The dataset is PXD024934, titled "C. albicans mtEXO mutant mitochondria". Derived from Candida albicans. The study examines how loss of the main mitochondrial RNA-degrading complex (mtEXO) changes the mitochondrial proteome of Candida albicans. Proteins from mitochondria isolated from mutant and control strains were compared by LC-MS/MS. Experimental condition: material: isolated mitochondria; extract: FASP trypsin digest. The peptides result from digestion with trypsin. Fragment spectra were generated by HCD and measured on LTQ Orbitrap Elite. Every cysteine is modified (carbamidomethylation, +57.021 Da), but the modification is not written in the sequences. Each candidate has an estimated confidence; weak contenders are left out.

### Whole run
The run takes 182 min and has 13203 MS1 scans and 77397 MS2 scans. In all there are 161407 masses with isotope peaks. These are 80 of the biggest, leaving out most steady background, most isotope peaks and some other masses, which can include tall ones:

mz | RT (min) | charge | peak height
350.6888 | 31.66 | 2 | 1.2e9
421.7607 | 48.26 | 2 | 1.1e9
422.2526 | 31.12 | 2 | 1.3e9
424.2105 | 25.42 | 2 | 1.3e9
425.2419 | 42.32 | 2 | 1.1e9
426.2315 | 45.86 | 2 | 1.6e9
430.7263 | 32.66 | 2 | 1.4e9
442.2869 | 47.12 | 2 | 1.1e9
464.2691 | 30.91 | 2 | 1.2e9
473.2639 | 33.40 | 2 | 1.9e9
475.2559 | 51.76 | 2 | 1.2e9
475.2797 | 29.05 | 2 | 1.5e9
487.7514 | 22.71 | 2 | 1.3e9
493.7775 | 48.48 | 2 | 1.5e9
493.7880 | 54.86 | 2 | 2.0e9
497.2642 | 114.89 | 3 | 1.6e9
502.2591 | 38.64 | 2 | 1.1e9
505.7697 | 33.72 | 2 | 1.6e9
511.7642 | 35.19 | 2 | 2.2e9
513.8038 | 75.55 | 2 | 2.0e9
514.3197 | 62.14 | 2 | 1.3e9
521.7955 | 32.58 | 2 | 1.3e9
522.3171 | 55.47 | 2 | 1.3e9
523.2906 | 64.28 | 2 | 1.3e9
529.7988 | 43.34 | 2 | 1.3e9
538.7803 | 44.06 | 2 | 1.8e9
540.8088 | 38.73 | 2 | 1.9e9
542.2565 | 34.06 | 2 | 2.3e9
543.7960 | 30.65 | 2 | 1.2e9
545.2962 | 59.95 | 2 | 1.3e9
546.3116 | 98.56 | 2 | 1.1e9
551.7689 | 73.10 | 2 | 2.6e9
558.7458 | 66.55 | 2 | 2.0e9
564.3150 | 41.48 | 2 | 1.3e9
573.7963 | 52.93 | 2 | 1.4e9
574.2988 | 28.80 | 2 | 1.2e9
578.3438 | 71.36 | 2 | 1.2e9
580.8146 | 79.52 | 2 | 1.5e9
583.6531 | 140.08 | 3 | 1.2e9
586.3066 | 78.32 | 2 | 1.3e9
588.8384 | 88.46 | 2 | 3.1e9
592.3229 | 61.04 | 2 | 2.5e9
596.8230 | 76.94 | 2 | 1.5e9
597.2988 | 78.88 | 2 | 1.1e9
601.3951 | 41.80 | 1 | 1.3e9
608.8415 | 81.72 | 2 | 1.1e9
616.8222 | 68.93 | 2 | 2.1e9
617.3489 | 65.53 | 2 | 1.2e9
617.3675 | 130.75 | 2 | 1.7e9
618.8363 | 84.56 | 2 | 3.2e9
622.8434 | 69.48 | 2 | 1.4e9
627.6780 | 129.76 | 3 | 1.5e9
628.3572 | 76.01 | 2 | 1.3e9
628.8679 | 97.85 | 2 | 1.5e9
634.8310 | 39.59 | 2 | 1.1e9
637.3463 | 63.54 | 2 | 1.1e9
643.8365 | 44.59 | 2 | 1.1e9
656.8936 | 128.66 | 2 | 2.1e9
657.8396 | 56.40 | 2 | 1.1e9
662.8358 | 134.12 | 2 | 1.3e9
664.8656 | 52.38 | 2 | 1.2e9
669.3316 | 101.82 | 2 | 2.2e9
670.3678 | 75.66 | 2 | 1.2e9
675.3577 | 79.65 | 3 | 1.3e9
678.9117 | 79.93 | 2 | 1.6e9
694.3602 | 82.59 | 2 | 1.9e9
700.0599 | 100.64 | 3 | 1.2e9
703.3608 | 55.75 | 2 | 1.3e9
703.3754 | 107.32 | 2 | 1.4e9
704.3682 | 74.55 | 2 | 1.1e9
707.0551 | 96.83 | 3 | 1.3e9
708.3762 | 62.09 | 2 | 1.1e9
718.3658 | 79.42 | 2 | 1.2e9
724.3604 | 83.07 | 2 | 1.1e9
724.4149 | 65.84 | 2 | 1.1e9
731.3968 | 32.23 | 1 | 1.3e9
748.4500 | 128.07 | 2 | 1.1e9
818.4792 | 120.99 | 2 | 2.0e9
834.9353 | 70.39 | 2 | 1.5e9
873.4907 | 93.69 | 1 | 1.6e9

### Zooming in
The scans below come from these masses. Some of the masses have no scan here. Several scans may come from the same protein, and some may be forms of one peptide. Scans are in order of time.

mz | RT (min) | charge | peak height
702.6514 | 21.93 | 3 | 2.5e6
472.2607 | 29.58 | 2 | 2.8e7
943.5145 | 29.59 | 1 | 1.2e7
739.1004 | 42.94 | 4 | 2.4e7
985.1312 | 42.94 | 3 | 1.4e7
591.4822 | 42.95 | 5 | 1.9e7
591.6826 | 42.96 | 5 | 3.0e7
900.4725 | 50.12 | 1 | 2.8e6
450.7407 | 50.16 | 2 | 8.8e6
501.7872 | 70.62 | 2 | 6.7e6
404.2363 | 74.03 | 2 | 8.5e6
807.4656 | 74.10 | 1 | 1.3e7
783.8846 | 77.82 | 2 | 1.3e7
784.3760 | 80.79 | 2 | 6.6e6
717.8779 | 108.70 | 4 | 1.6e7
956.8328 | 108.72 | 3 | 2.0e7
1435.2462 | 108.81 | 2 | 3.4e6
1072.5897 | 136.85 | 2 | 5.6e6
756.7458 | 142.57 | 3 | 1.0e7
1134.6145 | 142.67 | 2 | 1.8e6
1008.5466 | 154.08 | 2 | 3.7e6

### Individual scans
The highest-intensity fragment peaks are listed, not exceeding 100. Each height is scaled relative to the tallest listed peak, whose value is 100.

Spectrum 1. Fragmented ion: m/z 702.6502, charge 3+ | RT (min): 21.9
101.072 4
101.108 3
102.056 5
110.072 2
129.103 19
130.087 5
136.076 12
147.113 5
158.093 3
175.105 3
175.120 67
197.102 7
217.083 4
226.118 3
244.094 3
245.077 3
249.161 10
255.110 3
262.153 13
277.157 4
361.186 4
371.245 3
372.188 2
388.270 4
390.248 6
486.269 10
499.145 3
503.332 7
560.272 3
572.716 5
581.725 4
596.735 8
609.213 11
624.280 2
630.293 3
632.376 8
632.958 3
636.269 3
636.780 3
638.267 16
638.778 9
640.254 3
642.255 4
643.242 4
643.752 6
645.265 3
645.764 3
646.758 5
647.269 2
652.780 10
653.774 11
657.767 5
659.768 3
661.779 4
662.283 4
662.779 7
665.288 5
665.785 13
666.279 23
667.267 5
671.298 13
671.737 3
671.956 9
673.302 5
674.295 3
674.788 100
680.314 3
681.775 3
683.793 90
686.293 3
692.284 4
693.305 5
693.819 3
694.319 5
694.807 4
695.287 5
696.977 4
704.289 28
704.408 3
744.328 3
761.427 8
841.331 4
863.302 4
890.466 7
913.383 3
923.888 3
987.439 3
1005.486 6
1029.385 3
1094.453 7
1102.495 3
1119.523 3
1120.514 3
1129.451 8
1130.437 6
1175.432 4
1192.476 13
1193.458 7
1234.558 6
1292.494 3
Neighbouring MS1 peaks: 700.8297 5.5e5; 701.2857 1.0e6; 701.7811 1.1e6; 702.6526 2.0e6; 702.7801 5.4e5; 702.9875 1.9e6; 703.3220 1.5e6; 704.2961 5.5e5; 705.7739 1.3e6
Likeliest peptide: KNESNGNQDNDEEELKSR
Probability: 0.99
Close rivals: n/a
Protein: Mitochondrial import inner membrane translocase subunit TIM54 (TIM54, P48990)
Ions assigned:
y1+: 175.120
y2+: 262.153
y3+: 390.248
y4+: 503.332
y5+: 632.376
y6+: 761.427
y7+: 890.466
y8+: 1005.486
y9+: 1119.523
y9++: 560.272
y10+: 1234.558
b3+: 372.188
b6+: 630.293
b7+: 744.328
y1-NH3+: 158.093
y9-NH3+: 1102.495
y11-NH3++: 673.302
y16-NH3++: 923.888
b2-NH3+: 226.118
a1+: 101.108
p-NH3+++: 696.977
imm. Q: 101.072
imm. E: 102.056

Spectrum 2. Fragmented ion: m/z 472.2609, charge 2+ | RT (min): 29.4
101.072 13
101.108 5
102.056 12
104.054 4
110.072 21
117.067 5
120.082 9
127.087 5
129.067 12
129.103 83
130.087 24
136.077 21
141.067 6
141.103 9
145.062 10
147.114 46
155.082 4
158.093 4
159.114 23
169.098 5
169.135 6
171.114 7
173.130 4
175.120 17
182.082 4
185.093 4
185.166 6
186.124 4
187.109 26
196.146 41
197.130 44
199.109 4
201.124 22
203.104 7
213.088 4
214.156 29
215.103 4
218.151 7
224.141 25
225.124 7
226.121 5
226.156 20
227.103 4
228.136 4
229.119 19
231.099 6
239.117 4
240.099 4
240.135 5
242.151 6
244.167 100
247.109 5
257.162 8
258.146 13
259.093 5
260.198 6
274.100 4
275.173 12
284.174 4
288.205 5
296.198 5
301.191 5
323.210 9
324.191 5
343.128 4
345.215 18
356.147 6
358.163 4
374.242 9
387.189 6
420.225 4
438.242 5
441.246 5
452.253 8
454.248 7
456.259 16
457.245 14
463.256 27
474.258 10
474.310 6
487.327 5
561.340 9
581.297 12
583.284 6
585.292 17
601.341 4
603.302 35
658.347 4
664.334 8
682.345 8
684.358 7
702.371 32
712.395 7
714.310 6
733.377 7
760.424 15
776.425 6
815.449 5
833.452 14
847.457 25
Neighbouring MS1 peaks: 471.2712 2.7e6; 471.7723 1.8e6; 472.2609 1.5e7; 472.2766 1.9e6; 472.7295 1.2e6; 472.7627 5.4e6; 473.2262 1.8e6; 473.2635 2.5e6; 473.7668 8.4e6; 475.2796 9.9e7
Likeliest peptide: QLVEETPK
Probability: 0.99
Close rivals: n/a
Protein: Mitochondrial import inner membrane translocase subunit TIM54 (TIM54, P48990)
Ions assigned:
y1+: 147.114
y2+: 244.167
y3+: 345.215
y4+: 474.258
y5+: 603.302
y6+: 702.371
y7+: 815.449
b2+: 242.151
y1-H2O+: 129.103
y1-NH3+: 130.087
y2-H2O+: 226.156
y4-NH3++: 229.119
y5-H2O+: 585.292
y6-H2O+: 684.358
b2-H2O+: 224.141
b2-NH3+: 225.124
b3-H2O+: 323.210
b3-NH3+: 324.191
b4-H2O+: 452.253
b5-H2O+: 581.297
b6-H2O+: 682.345
a1+: 101.072
a2+: 214.156
p-H2O++: 463.256
internal VEE: 358.163
imm. K: 101.108
imm. E: 102.056

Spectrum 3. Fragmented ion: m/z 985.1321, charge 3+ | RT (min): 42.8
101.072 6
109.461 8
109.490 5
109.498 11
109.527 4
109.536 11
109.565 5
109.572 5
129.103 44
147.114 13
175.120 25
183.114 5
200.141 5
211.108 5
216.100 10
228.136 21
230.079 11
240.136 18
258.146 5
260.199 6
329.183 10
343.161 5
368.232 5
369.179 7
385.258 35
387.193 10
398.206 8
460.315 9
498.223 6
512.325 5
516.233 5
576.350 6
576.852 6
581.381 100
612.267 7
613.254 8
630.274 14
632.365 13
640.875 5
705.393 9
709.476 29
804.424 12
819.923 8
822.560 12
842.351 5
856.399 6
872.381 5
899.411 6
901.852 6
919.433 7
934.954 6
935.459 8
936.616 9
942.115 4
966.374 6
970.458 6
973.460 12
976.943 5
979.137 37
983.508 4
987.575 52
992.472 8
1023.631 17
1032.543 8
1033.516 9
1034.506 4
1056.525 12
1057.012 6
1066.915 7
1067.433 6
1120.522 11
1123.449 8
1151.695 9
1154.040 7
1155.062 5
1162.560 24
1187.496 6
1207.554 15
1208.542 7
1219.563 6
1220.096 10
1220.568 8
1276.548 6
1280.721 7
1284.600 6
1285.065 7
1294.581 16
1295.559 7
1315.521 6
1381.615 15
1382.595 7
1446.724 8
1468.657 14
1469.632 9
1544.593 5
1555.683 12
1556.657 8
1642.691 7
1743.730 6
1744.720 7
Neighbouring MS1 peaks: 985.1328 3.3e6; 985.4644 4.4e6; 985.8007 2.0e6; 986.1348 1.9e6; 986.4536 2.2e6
Likeliest peptide: EKEENPDKDDDNDEEQSNLKPVPLR
Probability: 0.99
Close rivals: n/a
Protein: Mitochondrial import inner membrane translocase subunit TIM54 (TIM54, P48990)
Ions assigned:
y1+: 175.120
y3+: 385.258
y5+: 581.381
y6+: 709.476
y7+: 822.560
y8+: 936.616
y9+: 1023.631
y9++: 512.325
y10+: 1151.695
y10++: 576.350
y11+: 1280.721
y11++: 640.875
y12++: 705.393
y14++: 819.923
y16++: 934.954
y17++: 992.472
y18++: 1056.525
y20++: 1162.560
y21++: 1219.563
y22+++: 856.399
y24+++: 942.115
b2+: 258.146
b3+: 387.193
b4+: 516.233
b5+: 630.274
b7+: 842.351
b8+: 970.458
b11+: 1315.521
b13+: 1544.593
b15++: 901.852
b22++: 1285.065
y3-NH3+: 368.232
y11-NH3++: 632.365
y20-NH3++: 1154.040
b2-H2O+: 240.136
b3-H2O+: 369.179
b4-H2O+: 498.223
b5-H2O+: 612.267
b5-NH3+: 613.254
b22-NH3++: 1276.548
b24-NH3++: 1381.615
p-H2O+++: 979.137
internal NL-CO: 200.141
internal QS: 216.100
internal NL: 228.136
internal DN: 230.079
imm. Q: 101.072
y10++ iso1: 576.852
y16++ iso1: 935.459

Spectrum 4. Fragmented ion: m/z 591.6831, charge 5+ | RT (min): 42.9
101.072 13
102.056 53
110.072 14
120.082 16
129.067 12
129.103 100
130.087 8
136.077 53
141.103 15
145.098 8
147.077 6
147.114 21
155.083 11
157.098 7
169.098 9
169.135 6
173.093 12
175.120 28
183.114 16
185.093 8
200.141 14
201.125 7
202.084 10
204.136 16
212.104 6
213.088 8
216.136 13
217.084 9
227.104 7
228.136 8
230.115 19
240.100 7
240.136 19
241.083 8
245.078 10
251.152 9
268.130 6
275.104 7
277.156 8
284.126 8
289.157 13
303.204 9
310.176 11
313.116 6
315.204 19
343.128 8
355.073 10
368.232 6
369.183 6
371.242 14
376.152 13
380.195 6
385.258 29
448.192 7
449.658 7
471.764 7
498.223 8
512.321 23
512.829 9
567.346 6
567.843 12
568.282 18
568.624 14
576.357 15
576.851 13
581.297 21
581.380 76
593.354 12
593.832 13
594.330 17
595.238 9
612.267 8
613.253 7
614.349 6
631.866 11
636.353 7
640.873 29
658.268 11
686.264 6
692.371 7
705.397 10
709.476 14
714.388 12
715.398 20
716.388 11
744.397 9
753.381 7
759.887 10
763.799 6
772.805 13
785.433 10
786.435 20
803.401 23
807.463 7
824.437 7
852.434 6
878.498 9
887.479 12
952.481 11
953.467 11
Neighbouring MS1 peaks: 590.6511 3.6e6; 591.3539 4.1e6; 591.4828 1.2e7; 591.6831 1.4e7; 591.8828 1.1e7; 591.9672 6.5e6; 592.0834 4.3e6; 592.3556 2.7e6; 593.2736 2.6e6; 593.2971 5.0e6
Likeliest peptide: EKEENPDKDDDNDEEQSNLKPVPLR as its M+1 isotope
Probability: 0.90
Close rivals: n/a
Protein: Mitochondrial import inner membrane translocase subunit TIM54 (TIM54, P48990)
Ions assigned:
y1+: 175.120
y3+: 385.258
y5+: 581.380
y6+: 709.476
y9++: 512.321
y10++: 576.357
y11++: 640.873
y12++: 705.397
b11++: 658.268
b13++: 772.805
y3-NH3+: 368.232
y10-H2O++: 567.346
y10-NH3++: 567.843
y11-H2O++: 631.866
b2-H2O+: 240.136
b3-H2O+: 369.183
b3-H2O++: 185.093
b4-H2O+: 498.223
b5-H2O+: 612.267
b5-NH3+: 613.253
b13-H2O++: 763.799
a1+: 102.056
internal PDKDDD: 686.264
imm. Q: 101.072

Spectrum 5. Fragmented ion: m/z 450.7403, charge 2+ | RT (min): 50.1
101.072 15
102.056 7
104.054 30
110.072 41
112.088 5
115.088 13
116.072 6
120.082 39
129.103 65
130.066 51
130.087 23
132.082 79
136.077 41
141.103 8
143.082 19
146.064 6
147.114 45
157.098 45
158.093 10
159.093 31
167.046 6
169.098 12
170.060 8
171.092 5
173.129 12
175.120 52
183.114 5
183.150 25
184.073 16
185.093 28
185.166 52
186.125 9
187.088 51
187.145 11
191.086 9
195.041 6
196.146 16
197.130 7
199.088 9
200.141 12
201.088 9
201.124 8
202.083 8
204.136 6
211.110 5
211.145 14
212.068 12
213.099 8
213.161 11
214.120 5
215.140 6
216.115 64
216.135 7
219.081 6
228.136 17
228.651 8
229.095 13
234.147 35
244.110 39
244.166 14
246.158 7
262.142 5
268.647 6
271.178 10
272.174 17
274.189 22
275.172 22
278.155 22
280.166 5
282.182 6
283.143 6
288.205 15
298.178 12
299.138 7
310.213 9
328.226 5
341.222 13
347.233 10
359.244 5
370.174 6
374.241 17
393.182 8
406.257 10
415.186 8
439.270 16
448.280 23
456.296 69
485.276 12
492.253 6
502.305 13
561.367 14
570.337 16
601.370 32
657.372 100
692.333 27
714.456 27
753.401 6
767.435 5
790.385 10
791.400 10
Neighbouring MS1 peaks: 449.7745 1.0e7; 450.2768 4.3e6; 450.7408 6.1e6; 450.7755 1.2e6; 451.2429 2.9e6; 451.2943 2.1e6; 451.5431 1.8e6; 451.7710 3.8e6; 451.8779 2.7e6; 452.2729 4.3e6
Likeliest peptide: GWSNPALR
Probability: 0.99
Close rivals: n/a
Protein: Mitochondrial import inner membrane translocase subunit TIM54 (TIM54, P48990)
Ions assigned:
y1+: 175.120
y2+: 288.205
y3+: 359.244
y4+: 456.296
y4++: 228.651
y5+: 570.337
y6+: 657.372
b2+: 244.110
y1-NH3+: 158.093
y2-NH3+: 271.178
y4-NH3+: 439.270
a2+: 216.115
internal PAL: 282.182
internal NPA: 283.143
internal SNP: 299.138
internal SNPA: 370.174
imm. R-NH3: 112.088
imm. W: 159.093

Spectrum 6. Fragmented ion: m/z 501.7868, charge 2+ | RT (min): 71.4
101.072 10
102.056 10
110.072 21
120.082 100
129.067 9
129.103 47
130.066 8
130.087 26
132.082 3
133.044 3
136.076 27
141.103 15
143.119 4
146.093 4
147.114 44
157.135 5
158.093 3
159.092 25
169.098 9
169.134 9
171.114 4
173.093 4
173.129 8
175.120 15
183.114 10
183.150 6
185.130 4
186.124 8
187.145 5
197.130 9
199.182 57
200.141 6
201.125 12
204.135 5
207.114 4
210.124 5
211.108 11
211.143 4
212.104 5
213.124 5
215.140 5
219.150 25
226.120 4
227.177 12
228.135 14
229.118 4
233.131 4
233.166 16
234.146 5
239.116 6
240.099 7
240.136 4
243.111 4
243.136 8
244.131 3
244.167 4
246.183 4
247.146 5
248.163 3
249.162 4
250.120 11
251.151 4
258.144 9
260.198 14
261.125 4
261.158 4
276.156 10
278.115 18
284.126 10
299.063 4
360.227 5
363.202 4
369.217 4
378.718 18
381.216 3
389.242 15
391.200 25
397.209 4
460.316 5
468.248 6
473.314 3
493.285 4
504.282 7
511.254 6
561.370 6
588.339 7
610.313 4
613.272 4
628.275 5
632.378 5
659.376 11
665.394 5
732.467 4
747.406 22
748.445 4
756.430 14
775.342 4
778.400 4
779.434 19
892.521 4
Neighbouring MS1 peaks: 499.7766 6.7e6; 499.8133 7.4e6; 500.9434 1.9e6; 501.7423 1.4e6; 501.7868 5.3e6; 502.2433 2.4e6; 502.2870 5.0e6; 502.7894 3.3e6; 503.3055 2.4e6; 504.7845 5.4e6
Likeliest peptide: VFPADINVK
Probability: 0.99
Close rivals: n/a
Protein: Mitochondrial import inner membrane translocase subunit TIM54 (TIM54, P48990)
Ions assigned:
y1+: 147.114
y2+: 246.183
y3+: 360.227
y4+: 473.314
y5+: 588.339
y6+: 659.376
y7+: 756.430
y7++: 378.718
b2+: 247.146
y1-H2O+: 129.103
y1-NH3+: 130.087
a2+: 219.150
internal PAD: 284.126
internal PADI: 397.209
internal PADIN: 511.254
imm. F: 120.082

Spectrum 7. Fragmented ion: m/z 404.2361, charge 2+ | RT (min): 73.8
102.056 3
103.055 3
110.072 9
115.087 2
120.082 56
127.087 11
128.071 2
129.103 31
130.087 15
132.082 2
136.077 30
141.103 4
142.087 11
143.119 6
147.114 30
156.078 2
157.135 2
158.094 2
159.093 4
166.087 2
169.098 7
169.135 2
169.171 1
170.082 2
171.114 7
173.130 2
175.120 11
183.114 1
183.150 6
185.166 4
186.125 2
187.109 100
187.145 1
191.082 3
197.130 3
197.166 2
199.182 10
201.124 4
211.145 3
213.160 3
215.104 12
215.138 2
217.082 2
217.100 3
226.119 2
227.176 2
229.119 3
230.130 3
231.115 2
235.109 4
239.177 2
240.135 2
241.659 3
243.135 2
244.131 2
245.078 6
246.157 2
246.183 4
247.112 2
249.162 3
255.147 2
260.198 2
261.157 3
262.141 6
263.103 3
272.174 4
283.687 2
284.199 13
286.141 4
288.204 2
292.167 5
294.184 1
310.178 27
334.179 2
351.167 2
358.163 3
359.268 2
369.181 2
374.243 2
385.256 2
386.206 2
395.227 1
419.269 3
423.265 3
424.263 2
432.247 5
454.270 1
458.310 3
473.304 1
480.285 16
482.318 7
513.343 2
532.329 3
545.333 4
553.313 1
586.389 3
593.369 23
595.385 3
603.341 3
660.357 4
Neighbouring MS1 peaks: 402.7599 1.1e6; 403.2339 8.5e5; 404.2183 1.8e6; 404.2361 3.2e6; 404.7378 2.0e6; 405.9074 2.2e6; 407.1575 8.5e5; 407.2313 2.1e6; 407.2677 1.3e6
Likeliest peptide: DVLGLYK
Probability: 0.98
Close rivals: n/a
Protein: Mitochondrial import inner membrane translocase subunit TIM54 (TIM54, P48990)
Ions assigned:
y1+: 147.114
y2+: 310.178
y3+: 423.265
y4+: 480.285
y5+: 593.369
b2+: 215.104
y1-H2O+: 129.103
y1-NH3+: 130.087
y2-H2O+: 292.167
a2+: 187.109
p-H2O++: 395.227
internal LG-CO: 143.119
internal LG: 171.114
internal VL-CO: 185.166
internal VL: 213.160
internal LGL: 284.199
internal GLY: 334.179
imm. Y: 136.077

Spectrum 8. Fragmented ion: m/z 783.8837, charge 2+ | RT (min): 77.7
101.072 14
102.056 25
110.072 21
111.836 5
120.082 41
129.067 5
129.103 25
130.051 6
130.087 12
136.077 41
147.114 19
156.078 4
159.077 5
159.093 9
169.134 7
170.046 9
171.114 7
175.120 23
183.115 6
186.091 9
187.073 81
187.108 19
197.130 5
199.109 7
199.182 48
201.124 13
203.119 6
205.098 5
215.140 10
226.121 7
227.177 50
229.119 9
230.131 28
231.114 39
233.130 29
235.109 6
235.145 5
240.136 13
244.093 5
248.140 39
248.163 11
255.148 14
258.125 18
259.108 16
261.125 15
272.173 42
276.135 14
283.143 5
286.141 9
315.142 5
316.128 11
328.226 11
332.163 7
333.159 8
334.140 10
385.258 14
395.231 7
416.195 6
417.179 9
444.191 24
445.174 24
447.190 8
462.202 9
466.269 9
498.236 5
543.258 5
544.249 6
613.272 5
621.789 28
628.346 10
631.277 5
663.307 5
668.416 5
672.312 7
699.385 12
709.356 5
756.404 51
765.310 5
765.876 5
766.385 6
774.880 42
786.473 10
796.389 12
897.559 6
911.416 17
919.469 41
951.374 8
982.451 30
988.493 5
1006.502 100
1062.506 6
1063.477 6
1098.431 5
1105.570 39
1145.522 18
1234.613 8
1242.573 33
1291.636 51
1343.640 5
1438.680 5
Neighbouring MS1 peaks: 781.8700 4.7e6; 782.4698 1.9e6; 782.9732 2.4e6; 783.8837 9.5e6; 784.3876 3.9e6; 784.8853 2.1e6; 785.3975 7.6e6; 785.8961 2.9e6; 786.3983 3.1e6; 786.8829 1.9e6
Likeliest peptide: QFGEVSYGANEIPR
Probability: 0.99
Close rivals: n/a
Protein: Mitochondrial import inner membrane translocase subunit TIM54 (TIM54, P48990)
Ions assigned:
y1+: 175.120
y2+: 272.173
y3+: 385.258
y5+: 628.346
y6+: 699.385
y7+: 756.404
y8+: 919.469
y9+: 1006.502
y10+: 1105.570
y11+: 1234.613
y12+: 1291.636
b2+: 276.135
b3+: 333.159
b4+: 462.202
y2-NH3+: 255.148
y9-H2O+: 988.493
b2-H2O+: 258.125
b2-NH3+: 259.108
b3-NH3+: 316.128
b4-H2O+: 444.191
b4-NH3+: 445.174
b5-H2O+: 543.258
b5-NH3+: 544.249
b6-NH3+: 631.277
a1+: 101.072
a2+: 248.140
p-H2O++: 774.880
internal GA: 129.067
internal GE-CO: 159.077
internal GE: 187.073
internal VS: 187.108
internal EV-CO: 201.124
internal FG: 205.098
internal EV: 229.119
internal NE: 244.093
internal GEV: 286.141
internal FGE: 334.140
imm. E: 102.056
imm. F: 120.082
imm. Y: 136.077

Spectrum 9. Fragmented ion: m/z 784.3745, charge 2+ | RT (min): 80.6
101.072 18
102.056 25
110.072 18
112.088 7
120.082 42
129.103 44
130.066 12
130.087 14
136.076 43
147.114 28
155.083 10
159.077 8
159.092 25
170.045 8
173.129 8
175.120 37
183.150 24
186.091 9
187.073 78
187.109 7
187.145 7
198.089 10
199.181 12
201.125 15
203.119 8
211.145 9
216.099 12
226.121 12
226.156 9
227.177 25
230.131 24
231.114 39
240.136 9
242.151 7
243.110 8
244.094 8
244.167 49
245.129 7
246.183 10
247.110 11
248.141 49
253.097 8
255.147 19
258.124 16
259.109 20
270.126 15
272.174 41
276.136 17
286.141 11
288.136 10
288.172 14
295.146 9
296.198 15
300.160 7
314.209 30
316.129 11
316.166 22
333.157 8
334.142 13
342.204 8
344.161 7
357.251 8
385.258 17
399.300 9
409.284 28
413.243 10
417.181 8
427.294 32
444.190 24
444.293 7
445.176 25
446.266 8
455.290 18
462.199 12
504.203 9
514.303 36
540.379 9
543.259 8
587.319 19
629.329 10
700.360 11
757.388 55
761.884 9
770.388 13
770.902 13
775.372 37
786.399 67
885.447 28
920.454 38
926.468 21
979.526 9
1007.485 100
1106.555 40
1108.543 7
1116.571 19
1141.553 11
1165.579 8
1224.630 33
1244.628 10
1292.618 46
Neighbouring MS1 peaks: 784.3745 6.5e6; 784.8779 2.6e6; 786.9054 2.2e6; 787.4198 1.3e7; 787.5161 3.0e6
Compared with scan 8, this peptide measures about 0.98 Da heavier. Recurring here: that scan's b2+, b3+, b4+, y1+, y2+ and y3+. Shifted by that mass: that scan's y5+ to 629.329, y6+ to 700.360, y7+ to 757.388, y8+ to 920.454, y9+ to 1007.485.
Likeliest peptide: QFGEVSYGAN[+0.9840]EIPR
Probability: 0.99
Close rivals: n/a
Protein: Mitochondrial import inner membrane translocase subunit TIM54 (TIM54, P48990)
Ions assigned:
y1+: 175.120
y2+: 272.174
y3+: 385.258
y4+: 514.303
y5+: 629.329
y6+: 700.360
y7+: 757.388
y8+: 920.454
y9+: 1007.485
y10+: 1106.555
y12+: 1292.618
b2+: 276.136
b3+: 333.157
b4+: 462.199
y2-NH3+: 255.147
b2-H2O+: 258.124
b2-NH3+: 259.109
b3-NH3+: 316.129
b4-H2O+: 444.190
b4-NH3+: 445.176
b5-H2O+: 543.259
a1+: 101.072
a2+: 248.141
p-H2O++: 775.372
internal GAN[+0.9840]: 244.094
internal GEV: 286.141
internal FGE: 334.142
imm. E: 102.056
imm. R-NH3: 112.088
imm. F: 120.082
imm. Y: 136.076

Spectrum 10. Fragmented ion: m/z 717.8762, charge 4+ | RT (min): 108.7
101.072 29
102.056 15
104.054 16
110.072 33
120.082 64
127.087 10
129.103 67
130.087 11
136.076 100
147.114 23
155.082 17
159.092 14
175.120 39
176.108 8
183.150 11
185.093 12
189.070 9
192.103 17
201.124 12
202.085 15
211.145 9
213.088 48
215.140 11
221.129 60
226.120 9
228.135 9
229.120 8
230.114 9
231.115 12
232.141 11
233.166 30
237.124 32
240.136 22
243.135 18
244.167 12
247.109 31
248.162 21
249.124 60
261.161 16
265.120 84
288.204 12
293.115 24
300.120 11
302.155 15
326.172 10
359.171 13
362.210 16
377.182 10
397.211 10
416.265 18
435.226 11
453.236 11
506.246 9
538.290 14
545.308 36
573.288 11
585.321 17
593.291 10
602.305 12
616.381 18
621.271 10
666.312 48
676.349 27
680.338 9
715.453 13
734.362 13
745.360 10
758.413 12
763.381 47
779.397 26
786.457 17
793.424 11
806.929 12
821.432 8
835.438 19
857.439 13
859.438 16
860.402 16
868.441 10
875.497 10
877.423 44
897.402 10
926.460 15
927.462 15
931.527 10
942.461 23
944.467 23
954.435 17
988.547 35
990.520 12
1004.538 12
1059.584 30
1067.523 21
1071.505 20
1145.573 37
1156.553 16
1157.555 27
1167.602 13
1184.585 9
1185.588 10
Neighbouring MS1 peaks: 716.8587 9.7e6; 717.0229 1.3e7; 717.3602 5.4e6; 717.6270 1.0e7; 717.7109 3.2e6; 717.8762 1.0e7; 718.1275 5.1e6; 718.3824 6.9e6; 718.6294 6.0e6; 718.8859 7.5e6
Likeliest peptide: EYLSGVHEGLLGPLEKPQSVIDEETK as its M+1 isotope
Probability: 0.90
Close rivals: n/a
Protein: Mitochondrial import inner membrane translocase subunit TIM54 (TIM54, P48990)
Ions assigned:
y1+: 147.114
y2+: 248.162
y4+: 506.246
y5+: 621.271
y6+: 734.362
y10+: 1145.573
y10++: 573.288
y13++: 758.413
y14++: 806.929
y14+++: 538.290
y15++: 835.438
y23+++: 821.432
b2+: 293.115
y1-H2O+: 129.103
y1-NH3+: 130.087
y6-NH3++: 359.171
b8-H2O+: 897.402
b9-H2O+: 954.435
b10-H2O+: 1067.523
a1+: 102.056
a2+: 265.120
internal GPLE: 397.211
imm. Q: 101.072
imm. H: 110.072
imm. Y: 136.076

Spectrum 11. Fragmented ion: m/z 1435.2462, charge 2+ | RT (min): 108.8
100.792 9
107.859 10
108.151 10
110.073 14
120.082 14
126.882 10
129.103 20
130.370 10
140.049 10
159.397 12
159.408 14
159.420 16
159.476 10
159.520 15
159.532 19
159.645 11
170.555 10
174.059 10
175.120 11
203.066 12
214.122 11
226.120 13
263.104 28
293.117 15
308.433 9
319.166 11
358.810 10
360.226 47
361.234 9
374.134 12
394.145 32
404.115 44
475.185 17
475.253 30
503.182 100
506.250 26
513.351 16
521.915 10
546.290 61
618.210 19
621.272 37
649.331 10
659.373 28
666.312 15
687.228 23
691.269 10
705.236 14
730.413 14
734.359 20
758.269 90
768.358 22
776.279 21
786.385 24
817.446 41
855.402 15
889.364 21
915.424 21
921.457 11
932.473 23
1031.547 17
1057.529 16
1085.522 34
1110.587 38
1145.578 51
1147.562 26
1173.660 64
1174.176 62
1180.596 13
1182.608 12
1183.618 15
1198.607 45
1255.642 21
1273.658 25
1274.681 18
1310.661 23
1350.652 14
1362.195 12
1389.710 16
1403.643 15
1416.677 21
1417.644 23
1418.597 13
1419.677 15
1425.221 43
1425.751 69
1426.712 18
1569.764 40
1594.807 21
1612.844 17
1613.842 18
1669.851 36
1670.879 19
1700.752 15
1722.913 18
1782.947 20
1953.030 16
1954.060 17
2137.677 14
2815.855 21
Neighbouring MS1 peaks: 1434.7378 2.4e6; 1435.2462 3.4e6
Likeliest peptide: EYLSGVHEGLLGPLEKPQSVIDEETK as its M+2 isotope
Probability: 0.99
Close rivals: n/a
Protein: Mitochondrial import inner membrane translocase subunit TIM54 (TIM54, P48990)
Ions assigned:
y4+: 506.250
y5+: 621.272
y6+: 734.359
y10+: 1145.578
y11+: 1273.658
y14+: 1612.844
y15+: 1669.851
y16+: 1782.947
y18+: 1953.030
b2+: 293.117
b6+: 649.331
b7+: 786.385
b8+: 915.424
b10+: 1085.522
b11+: 1198.607
b12+: 1255.642
b15+: 1594.807
b16+: 1722.913
b24++: 1310.661
y1-H2O+: 129.103
b7-H2O+: 768.358
b11-H2O+: 1180.596
a10+: 1057.529
p-H2O++: 1425.221
p-NH3++: 1425.751
imm. H: 110.073
y14+ iso1: 1613.842

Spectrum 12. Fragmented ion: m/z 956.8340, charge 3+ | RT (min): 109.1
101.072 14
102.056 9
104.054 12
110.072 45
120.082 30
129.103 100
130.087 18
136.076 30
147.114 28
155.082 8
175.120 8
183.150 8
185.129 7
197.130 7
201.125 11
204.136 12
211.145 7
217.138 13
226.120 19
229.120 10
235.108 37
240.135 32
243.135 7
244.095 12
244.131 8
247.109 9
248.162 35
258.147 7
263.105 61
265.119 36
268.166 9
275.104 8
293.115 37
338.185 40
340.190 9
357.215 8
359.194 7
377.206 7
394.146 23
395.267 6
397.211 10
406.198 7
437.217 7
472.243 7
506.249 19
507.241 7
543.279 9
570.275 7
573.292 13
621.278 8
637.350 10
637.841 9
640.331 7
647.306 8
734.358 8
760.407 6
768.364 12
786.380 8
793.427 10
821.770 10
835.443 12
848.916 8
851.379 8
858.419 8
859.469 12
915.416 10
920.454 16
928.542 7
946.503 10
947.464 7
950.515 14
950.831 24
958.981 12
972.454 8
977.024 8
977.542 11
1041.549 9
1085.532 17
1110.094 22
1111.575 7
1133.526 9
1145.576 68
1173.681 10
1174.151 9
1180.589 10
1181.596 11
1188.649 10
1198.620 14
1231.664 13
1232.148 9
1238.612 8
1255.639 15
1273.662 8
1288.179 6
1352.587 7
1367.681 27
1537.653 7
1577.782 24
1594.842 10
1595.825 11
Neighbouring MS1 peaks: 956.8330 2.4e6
Likeliest peptide: EYLSGVHEGLLGPLEKPQSVIDEETK as its M+1 isotope
Probability: 0.99
Close rivals: n/a
Protein: Mitochondrial import inner membrane translocase subunit TIM54 (TIM54, P48990)
Ions assigned:
y1+: 147.114
y2+: 248.162
y3+: 377.206
y4+: 506.249
y5+: 621.278
y6+: 734.358
y8+: 920.454
y10+: 1145.576
y10++: 573.292
y11+: 1273.662
y11++: 637.350
y15++: 835.443
y18++: 977.024
y19++: 1041.549
y20++: 1110.094
y23++: 1231.664
y24++: 1288.179
b2+: 293.115
b3+: 406.198
b7+: 786.380
b8+: 915.416
b9+: 972.454
b10+: 1085.532
b10++: 543.279
b11+: 1198.620
b12+: 1255.639
b15+: 1594.842
y1-H2O+: 129.103
y1-NH3+: 130.087
y3-H2O+: 359.194
y14-NH3+: 1595.825
b2-H2O+: 275.104
b7-H2O+: 768.364
b11-H2O+: 1180.589
a1+: 102.056
a2+: 265.119
p-NH3+++: 950.831
internal GP: 155.082
internal PL-CO: 183.150
internal LS: 201.125
internal PL: 211.145
internal PQ: 226.120
internal ID: 229.120
internal EK-H2O: 240.135
internal LE: 243.135
internal SGV: 244.131
internal EK: 258.147
internal LGP: 268.166
internal PLE: 340.190
internal LSGV: 357.215
internal GPLE: 397.211
internal HEGL: 437.217
internal PQSVID: 640.331
imm. Q: 101.072
imm. H: 110.072
imm. Y: 136.076
b11-H2O+ iso1: 1181.596

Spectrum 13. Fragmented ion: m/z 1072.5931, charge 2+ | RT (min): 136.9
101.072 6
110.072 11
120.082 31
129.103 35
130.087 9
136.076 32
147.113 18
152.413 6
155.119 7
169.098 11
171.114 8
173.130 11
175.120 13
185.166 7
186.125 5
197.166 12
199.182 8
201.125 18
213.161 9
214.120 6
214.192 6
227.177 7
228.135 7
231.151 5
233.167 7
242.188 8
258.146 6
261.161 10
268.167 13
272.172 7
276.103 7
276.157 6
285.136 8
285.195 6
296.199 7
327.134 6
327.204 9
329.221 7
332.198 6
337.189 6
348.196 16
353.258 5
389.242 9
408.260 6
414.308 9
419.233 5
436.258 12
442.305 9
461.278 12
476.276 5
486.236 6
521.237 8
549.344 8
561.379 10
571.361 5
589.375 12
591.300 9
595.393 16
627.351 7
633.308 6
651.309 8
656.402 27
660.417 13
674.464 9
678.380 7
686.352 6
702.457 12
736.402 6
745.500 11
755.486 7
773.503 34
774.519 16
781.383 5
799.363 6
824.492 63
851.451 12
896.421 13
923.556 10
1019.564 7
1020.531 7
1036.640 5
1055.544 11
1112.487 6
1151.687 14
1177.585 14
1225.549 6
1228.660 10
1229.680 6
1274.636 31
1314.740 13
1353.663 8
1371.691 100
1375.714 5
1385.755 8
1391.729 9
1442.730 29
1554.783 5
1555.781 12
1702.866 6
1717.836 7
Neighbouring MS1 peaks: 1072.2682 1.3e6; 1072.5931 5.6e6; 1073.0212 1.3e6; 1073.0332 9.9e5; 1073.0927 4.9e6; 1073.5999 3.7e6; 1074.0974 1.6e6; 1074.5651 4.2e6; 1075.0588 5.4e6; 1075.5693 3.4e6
Likeliest peptide: KLSIFIAPPPNDFLDESLK
Probability: 0.99
Close rivals: n/a
Protein: Mitochondrial import inner membrane translocase subunit TIM54 (TIM54, P48990)
Ions assigned:
y1+: 147.113
y4+: 476.276
y5+: 591.300
y7+: 851.451
y10+: 1177.585
y11+: 1274.636
y12+: 1371.691
y12++: 686.352
y13+: 1442.730
y14+: 1555.781
y15+: 1702.866
b2+: 242.188
b3+: 329.221
b4+: 442.305
b5+: 589.375
b6+: 702.457
b7+: 773.503
y1-H2O+: 129.103
y1-NH3+: 130.087
y12-H2O+: 1353.663
b5-H2O+: 571.361
b7-H2O+: 755.486
a2+: 214.192
a4+: 414.308
a5+: 561.379
a6+: 674.464
a7+: 745.500
internal PND: 327.134
internal FIA: 332.198
internal SIF: 348.196
internal LSIF: 461.278
internal PPPND: 521.237
imm. F: 120.082

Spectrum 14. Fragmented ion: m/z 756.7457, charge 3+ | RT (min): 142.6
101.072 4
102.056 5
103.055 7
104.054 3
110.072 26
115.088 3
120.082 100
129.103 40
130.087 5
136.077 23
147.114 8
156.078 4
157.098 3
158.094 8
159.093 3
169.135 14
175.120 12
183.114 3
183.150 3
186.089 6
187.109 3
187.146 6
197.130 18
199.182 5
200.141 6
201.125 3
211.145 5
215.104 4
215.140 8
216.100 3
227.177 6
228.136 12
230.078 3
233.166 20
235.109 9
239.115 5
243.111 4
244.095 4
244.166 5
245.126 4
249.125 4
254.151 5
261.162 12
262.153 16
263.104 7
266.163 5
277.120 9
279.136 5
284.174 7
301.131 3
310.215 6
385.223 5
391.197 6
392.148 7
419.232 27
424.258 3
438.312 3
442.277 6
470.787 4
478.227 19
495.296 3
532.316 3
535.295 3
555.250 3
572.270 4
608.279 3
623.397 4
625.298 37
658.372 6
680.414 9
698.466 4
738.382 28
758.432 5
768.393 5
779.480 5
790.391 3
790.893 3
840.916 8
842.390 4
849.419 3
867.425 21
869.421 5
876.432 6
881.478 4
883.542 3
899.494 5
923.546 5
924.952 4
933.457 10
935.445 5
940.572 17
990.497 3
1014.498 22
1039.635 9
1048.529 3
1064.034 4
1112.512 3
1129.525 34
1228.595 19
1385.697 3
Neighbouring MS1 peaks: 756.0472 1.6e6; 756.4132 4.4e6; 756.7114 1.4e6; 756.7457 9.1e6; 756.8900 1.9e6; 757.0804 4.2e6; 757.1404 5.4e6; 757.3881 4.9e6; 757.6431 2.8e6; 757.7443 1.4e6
Likeliest peptide: FIKPVLNAGVVDFEIFSESR as its M+1 isotope
Probability: 0.99
Close rivals: n/a
Protein: Mitochondrial import inner membrane translocase subunit TIM54 (TIM54, P48990)
Ions assigned:
y1+: 175.120
y2+: 262.153
y3+: 391.197
y4+: 478.227
y5+: 625.298
y6+: 738.382
y7+: 867.425
y8+: 1014.498
y9+: 1129.525
y10+: 1228.595
b2+: 261.162
b6+: 698.466
b8+: 883.542
b8++: 442.277
b9+: 940.572
b9++: 470.787
b10+: 1039.635
y1-NH3+: 158.094
y2-NH3+: 245.126
y7-H2O+: 849.419
b9-NH3+: 923.546
a2+: 233.166
internal GV-CO: 129.103
internal GV: 157.098
internal PV-CO: 169.135
internal NA: 186.089
internal VD-CO: 187.109
internal PV: 197.130
internal LN-CO: 200.141
internal VD: 215.104
internal LN: 228.136
internal FS: 235.109
internal NAG: 243.111
internal FE-CO: 249.125
internal DF: 263.104
internal FE: 277.120
internal PVL: 310.215
internal DFE: 392.148
internal PVLN: 424.258
internal IKPV: 438.312
internal PVLNA: 495.296
imm. E: 102.056
imm. F: 120.082

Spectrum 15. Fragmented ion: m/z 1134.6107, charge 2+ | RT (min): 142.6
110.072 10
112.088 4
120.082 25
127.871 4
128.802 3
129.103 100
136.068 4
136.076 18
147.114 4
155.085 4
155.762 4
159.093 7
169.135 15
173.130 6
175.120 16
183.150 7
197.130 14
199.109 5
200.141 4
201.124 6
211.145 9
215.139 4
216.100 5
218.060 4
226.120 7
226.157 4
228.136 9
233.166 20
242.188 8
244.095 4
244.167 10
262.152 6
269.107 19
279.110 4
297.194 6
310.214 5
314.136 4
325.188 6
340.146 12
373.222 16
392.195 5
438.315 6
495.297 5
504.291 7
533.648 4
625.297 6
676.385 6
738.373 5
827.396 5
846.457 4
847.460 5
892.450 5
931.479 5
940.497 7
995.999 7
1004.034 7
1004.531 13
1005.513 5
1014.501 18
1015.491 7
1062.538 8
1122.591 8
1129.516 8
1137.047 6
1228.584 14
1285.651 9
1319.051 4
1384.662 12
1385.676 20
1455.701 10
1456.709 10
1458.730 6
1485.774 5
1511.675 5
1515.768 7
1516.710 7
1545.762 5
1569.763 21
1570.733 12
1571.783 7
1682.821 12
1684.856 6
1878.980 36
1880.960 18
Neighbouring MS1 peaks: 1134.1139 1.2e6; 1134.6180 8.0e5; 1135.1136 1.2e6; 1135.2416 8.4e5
Likeliest peptide: FIKPVLNAGVVDFEIFSESR as its M+1 isotope
Probability: 0.99
Close rivals: n/a
Protein: Mitochondrial import inner membrane translocase subunit TIM54 (TIM54, P48990)
Ions assigned:
y1+: 175.120
y2+: 262.152
y5+: 625.297
y6+: 738.373
y8+: 1014.501
y9+: 1129.516
y10+: 1228.584
y12+: 1384.662
y13+: 1455.701
y14+: 1569.763
y15+: 1682.821
y17+: 1878.980
y18++: 1004.034
y17-NH3++: 931.479
a2+: 233.166
internal AGV: 228.136
internal PVL: 310.214
internal PVLNA: 495.297
imm. R-NH3: 112.088
imm. F: 120.082
y18++ iso1: 1004.531
y12+ iso1: 1385.676
y13+ iso1: 1456.709

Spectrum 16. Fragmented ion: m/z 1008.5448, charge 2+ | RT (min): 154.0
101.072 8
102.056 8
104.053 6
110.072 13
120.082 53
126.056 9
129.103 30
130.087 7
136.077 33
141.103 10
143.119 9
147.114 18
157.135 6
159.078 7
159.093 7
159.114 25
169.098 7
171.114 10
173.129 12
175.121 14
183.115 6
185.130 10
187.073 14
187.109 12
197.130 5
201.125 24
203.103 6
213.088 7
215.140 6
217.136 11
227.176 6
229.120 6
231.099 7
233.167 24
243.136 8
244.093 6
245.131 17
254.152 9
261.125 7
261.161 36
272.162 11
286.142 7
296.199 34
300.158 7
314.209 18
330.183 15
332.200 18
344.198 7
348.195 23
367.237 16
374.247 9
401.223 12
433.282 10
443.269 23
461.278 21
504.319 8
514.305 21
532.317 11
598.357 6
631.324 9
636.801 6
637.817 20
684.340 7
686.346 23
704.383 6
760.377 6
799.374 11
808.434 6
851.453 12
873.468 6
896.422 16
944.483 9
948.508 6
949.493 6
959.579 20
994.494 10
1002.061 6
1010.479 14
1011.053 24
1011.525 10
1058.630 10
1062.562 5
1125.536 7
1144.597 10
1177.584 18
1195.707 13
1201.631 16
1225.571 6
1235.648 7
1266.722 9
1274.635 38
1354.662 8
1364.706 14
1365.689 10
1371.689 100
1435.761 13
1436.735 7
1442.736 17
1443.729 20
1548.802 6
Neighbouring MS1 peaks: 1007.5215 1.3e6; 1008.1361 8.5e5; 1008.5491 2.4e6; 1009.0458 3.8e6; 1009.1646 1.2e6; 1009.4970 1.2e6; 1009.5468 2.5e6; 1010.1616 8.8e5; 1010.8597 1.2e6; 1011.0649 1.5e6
Relative to scan 13, the neutral mass is about 128.10 Da lighter. Shared peaks include that scan's y1+, y7+, y10+, y11+, y12+, y12++ and y13+. Moved by the same mass: that scan's b3+ to 201.125 (b2+ here), b4+ to 314.209 (b3+ here), b5+ to 461.278 (b4+ here).
Likeliest peptide: LSIFIAPPPNDFLDESLK
Probability: 0.99
Close rivals: n/a
Protein: Mitochondrial import inner membrane translocase subunit TIM54 (TIM54, P48990)
Ions assigned:
y1+: 147.114
y6+: 704.383
y7+: 851.453
y10+: 1177.584
y11+: 1274.635
y11++: 637.817
y12+: 1371.689
y12++: 686.346
y13+: 1442.736
b2+: 201.125
b3+: 314.209
b4+: 461.278
y1-H2O+: 129.103
y1-NH3+: 130.087
y12-NH3+: 1354.662
b2-H2O+: 183.115
b3-H2O+: 296.199
b4-H2O+: 443.269
a2+: 173.129
a4+: 433.282
internal SIF-H2O: 330.183
internal FIA: 332.200
internal SIF: 348.195
internal IFI: 374.247
internal PPNDFL: 684.340
imm. E: 102.056
imm. F: 120.082
y13+ iso1: 1443.729

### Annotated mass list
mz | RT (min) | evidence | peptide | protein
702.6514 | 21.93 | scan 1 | KNESNGNQDNDEEELKSR | TIM54
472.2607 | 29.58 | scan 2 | QLVEETPK | TIM54
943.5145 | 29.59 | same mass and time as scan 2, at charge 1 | QLVEETPK | TIM54
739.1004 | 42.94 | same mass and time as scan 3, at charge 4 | EKEENPDKDDDNDEEQSNLKPVPLR | TIM54
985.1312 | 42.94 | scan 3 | EKEENPDKDDDNDEEQSNLKPVPLR | TIM54
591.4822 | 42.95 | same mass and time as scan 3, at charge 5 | EKEENPDKDDDNDEEQSNLKPVPLR | TIM54
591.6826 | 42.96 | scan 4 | EKEENPDKDDDNDEEQSNLKPVPLR as its M+1 isotope | TIM54
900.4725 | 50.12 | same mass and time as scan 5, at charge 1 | GWSNPALR | TIM54
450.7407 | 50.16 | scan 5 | GWSNPALR | TIM54
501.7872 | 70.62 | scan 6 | VFPADINVK | TIM54
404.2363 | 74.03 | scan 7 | DVLGLYK | TIM54
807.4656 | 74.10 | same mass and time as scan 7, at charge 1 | DVLGLYK | TIM54
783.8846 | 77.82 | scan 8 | QFGEVSYGANEIPR | TIM54
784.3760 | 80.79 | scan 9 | QFGEVSYGAN[+0.9840]EIPR | TIM54
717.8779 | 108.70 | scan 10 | EYLSGVHEGLLGPLEKPQSVIDEETK as its M+1 isotope | TIM54
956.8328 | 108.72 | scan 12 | EYLSGVHEGLLGPLEKPQSVIDEETK as its M+1 isotope | TIM54
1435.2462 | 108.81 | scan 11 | EYLSGVHEGLLGPLEKPQSVIDEETK as its M+2 isotope | TIM54
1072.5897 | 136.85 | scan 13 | KLSIFIAPPPNDFLDESLK | TIM54
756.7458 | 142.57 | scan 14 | FIKPVLNAGVVDFEIFSESR as its M+1 isotope | TIM54
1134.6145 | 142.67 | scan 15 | FIKPVLNAGVVDFEIFSESR as its M+1 isotope | TIM54
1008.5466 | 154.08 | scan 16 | LSIFIAPPPNDFLDESLK | TIM54

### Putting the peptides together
- Scans 1, 2, 3, 4, 5, 6, 7, 8, 9, 10, 11, 12, 13, 14, 15 and 16: 11 peptides of Mitochondrial import inner membrane translocase subunit TIM54 (TIM54, P48990). These scans cover residues 12-19, 67-99, 104-123, 142-167, 175-190, 213-238 and 246-270 of its 400 residues.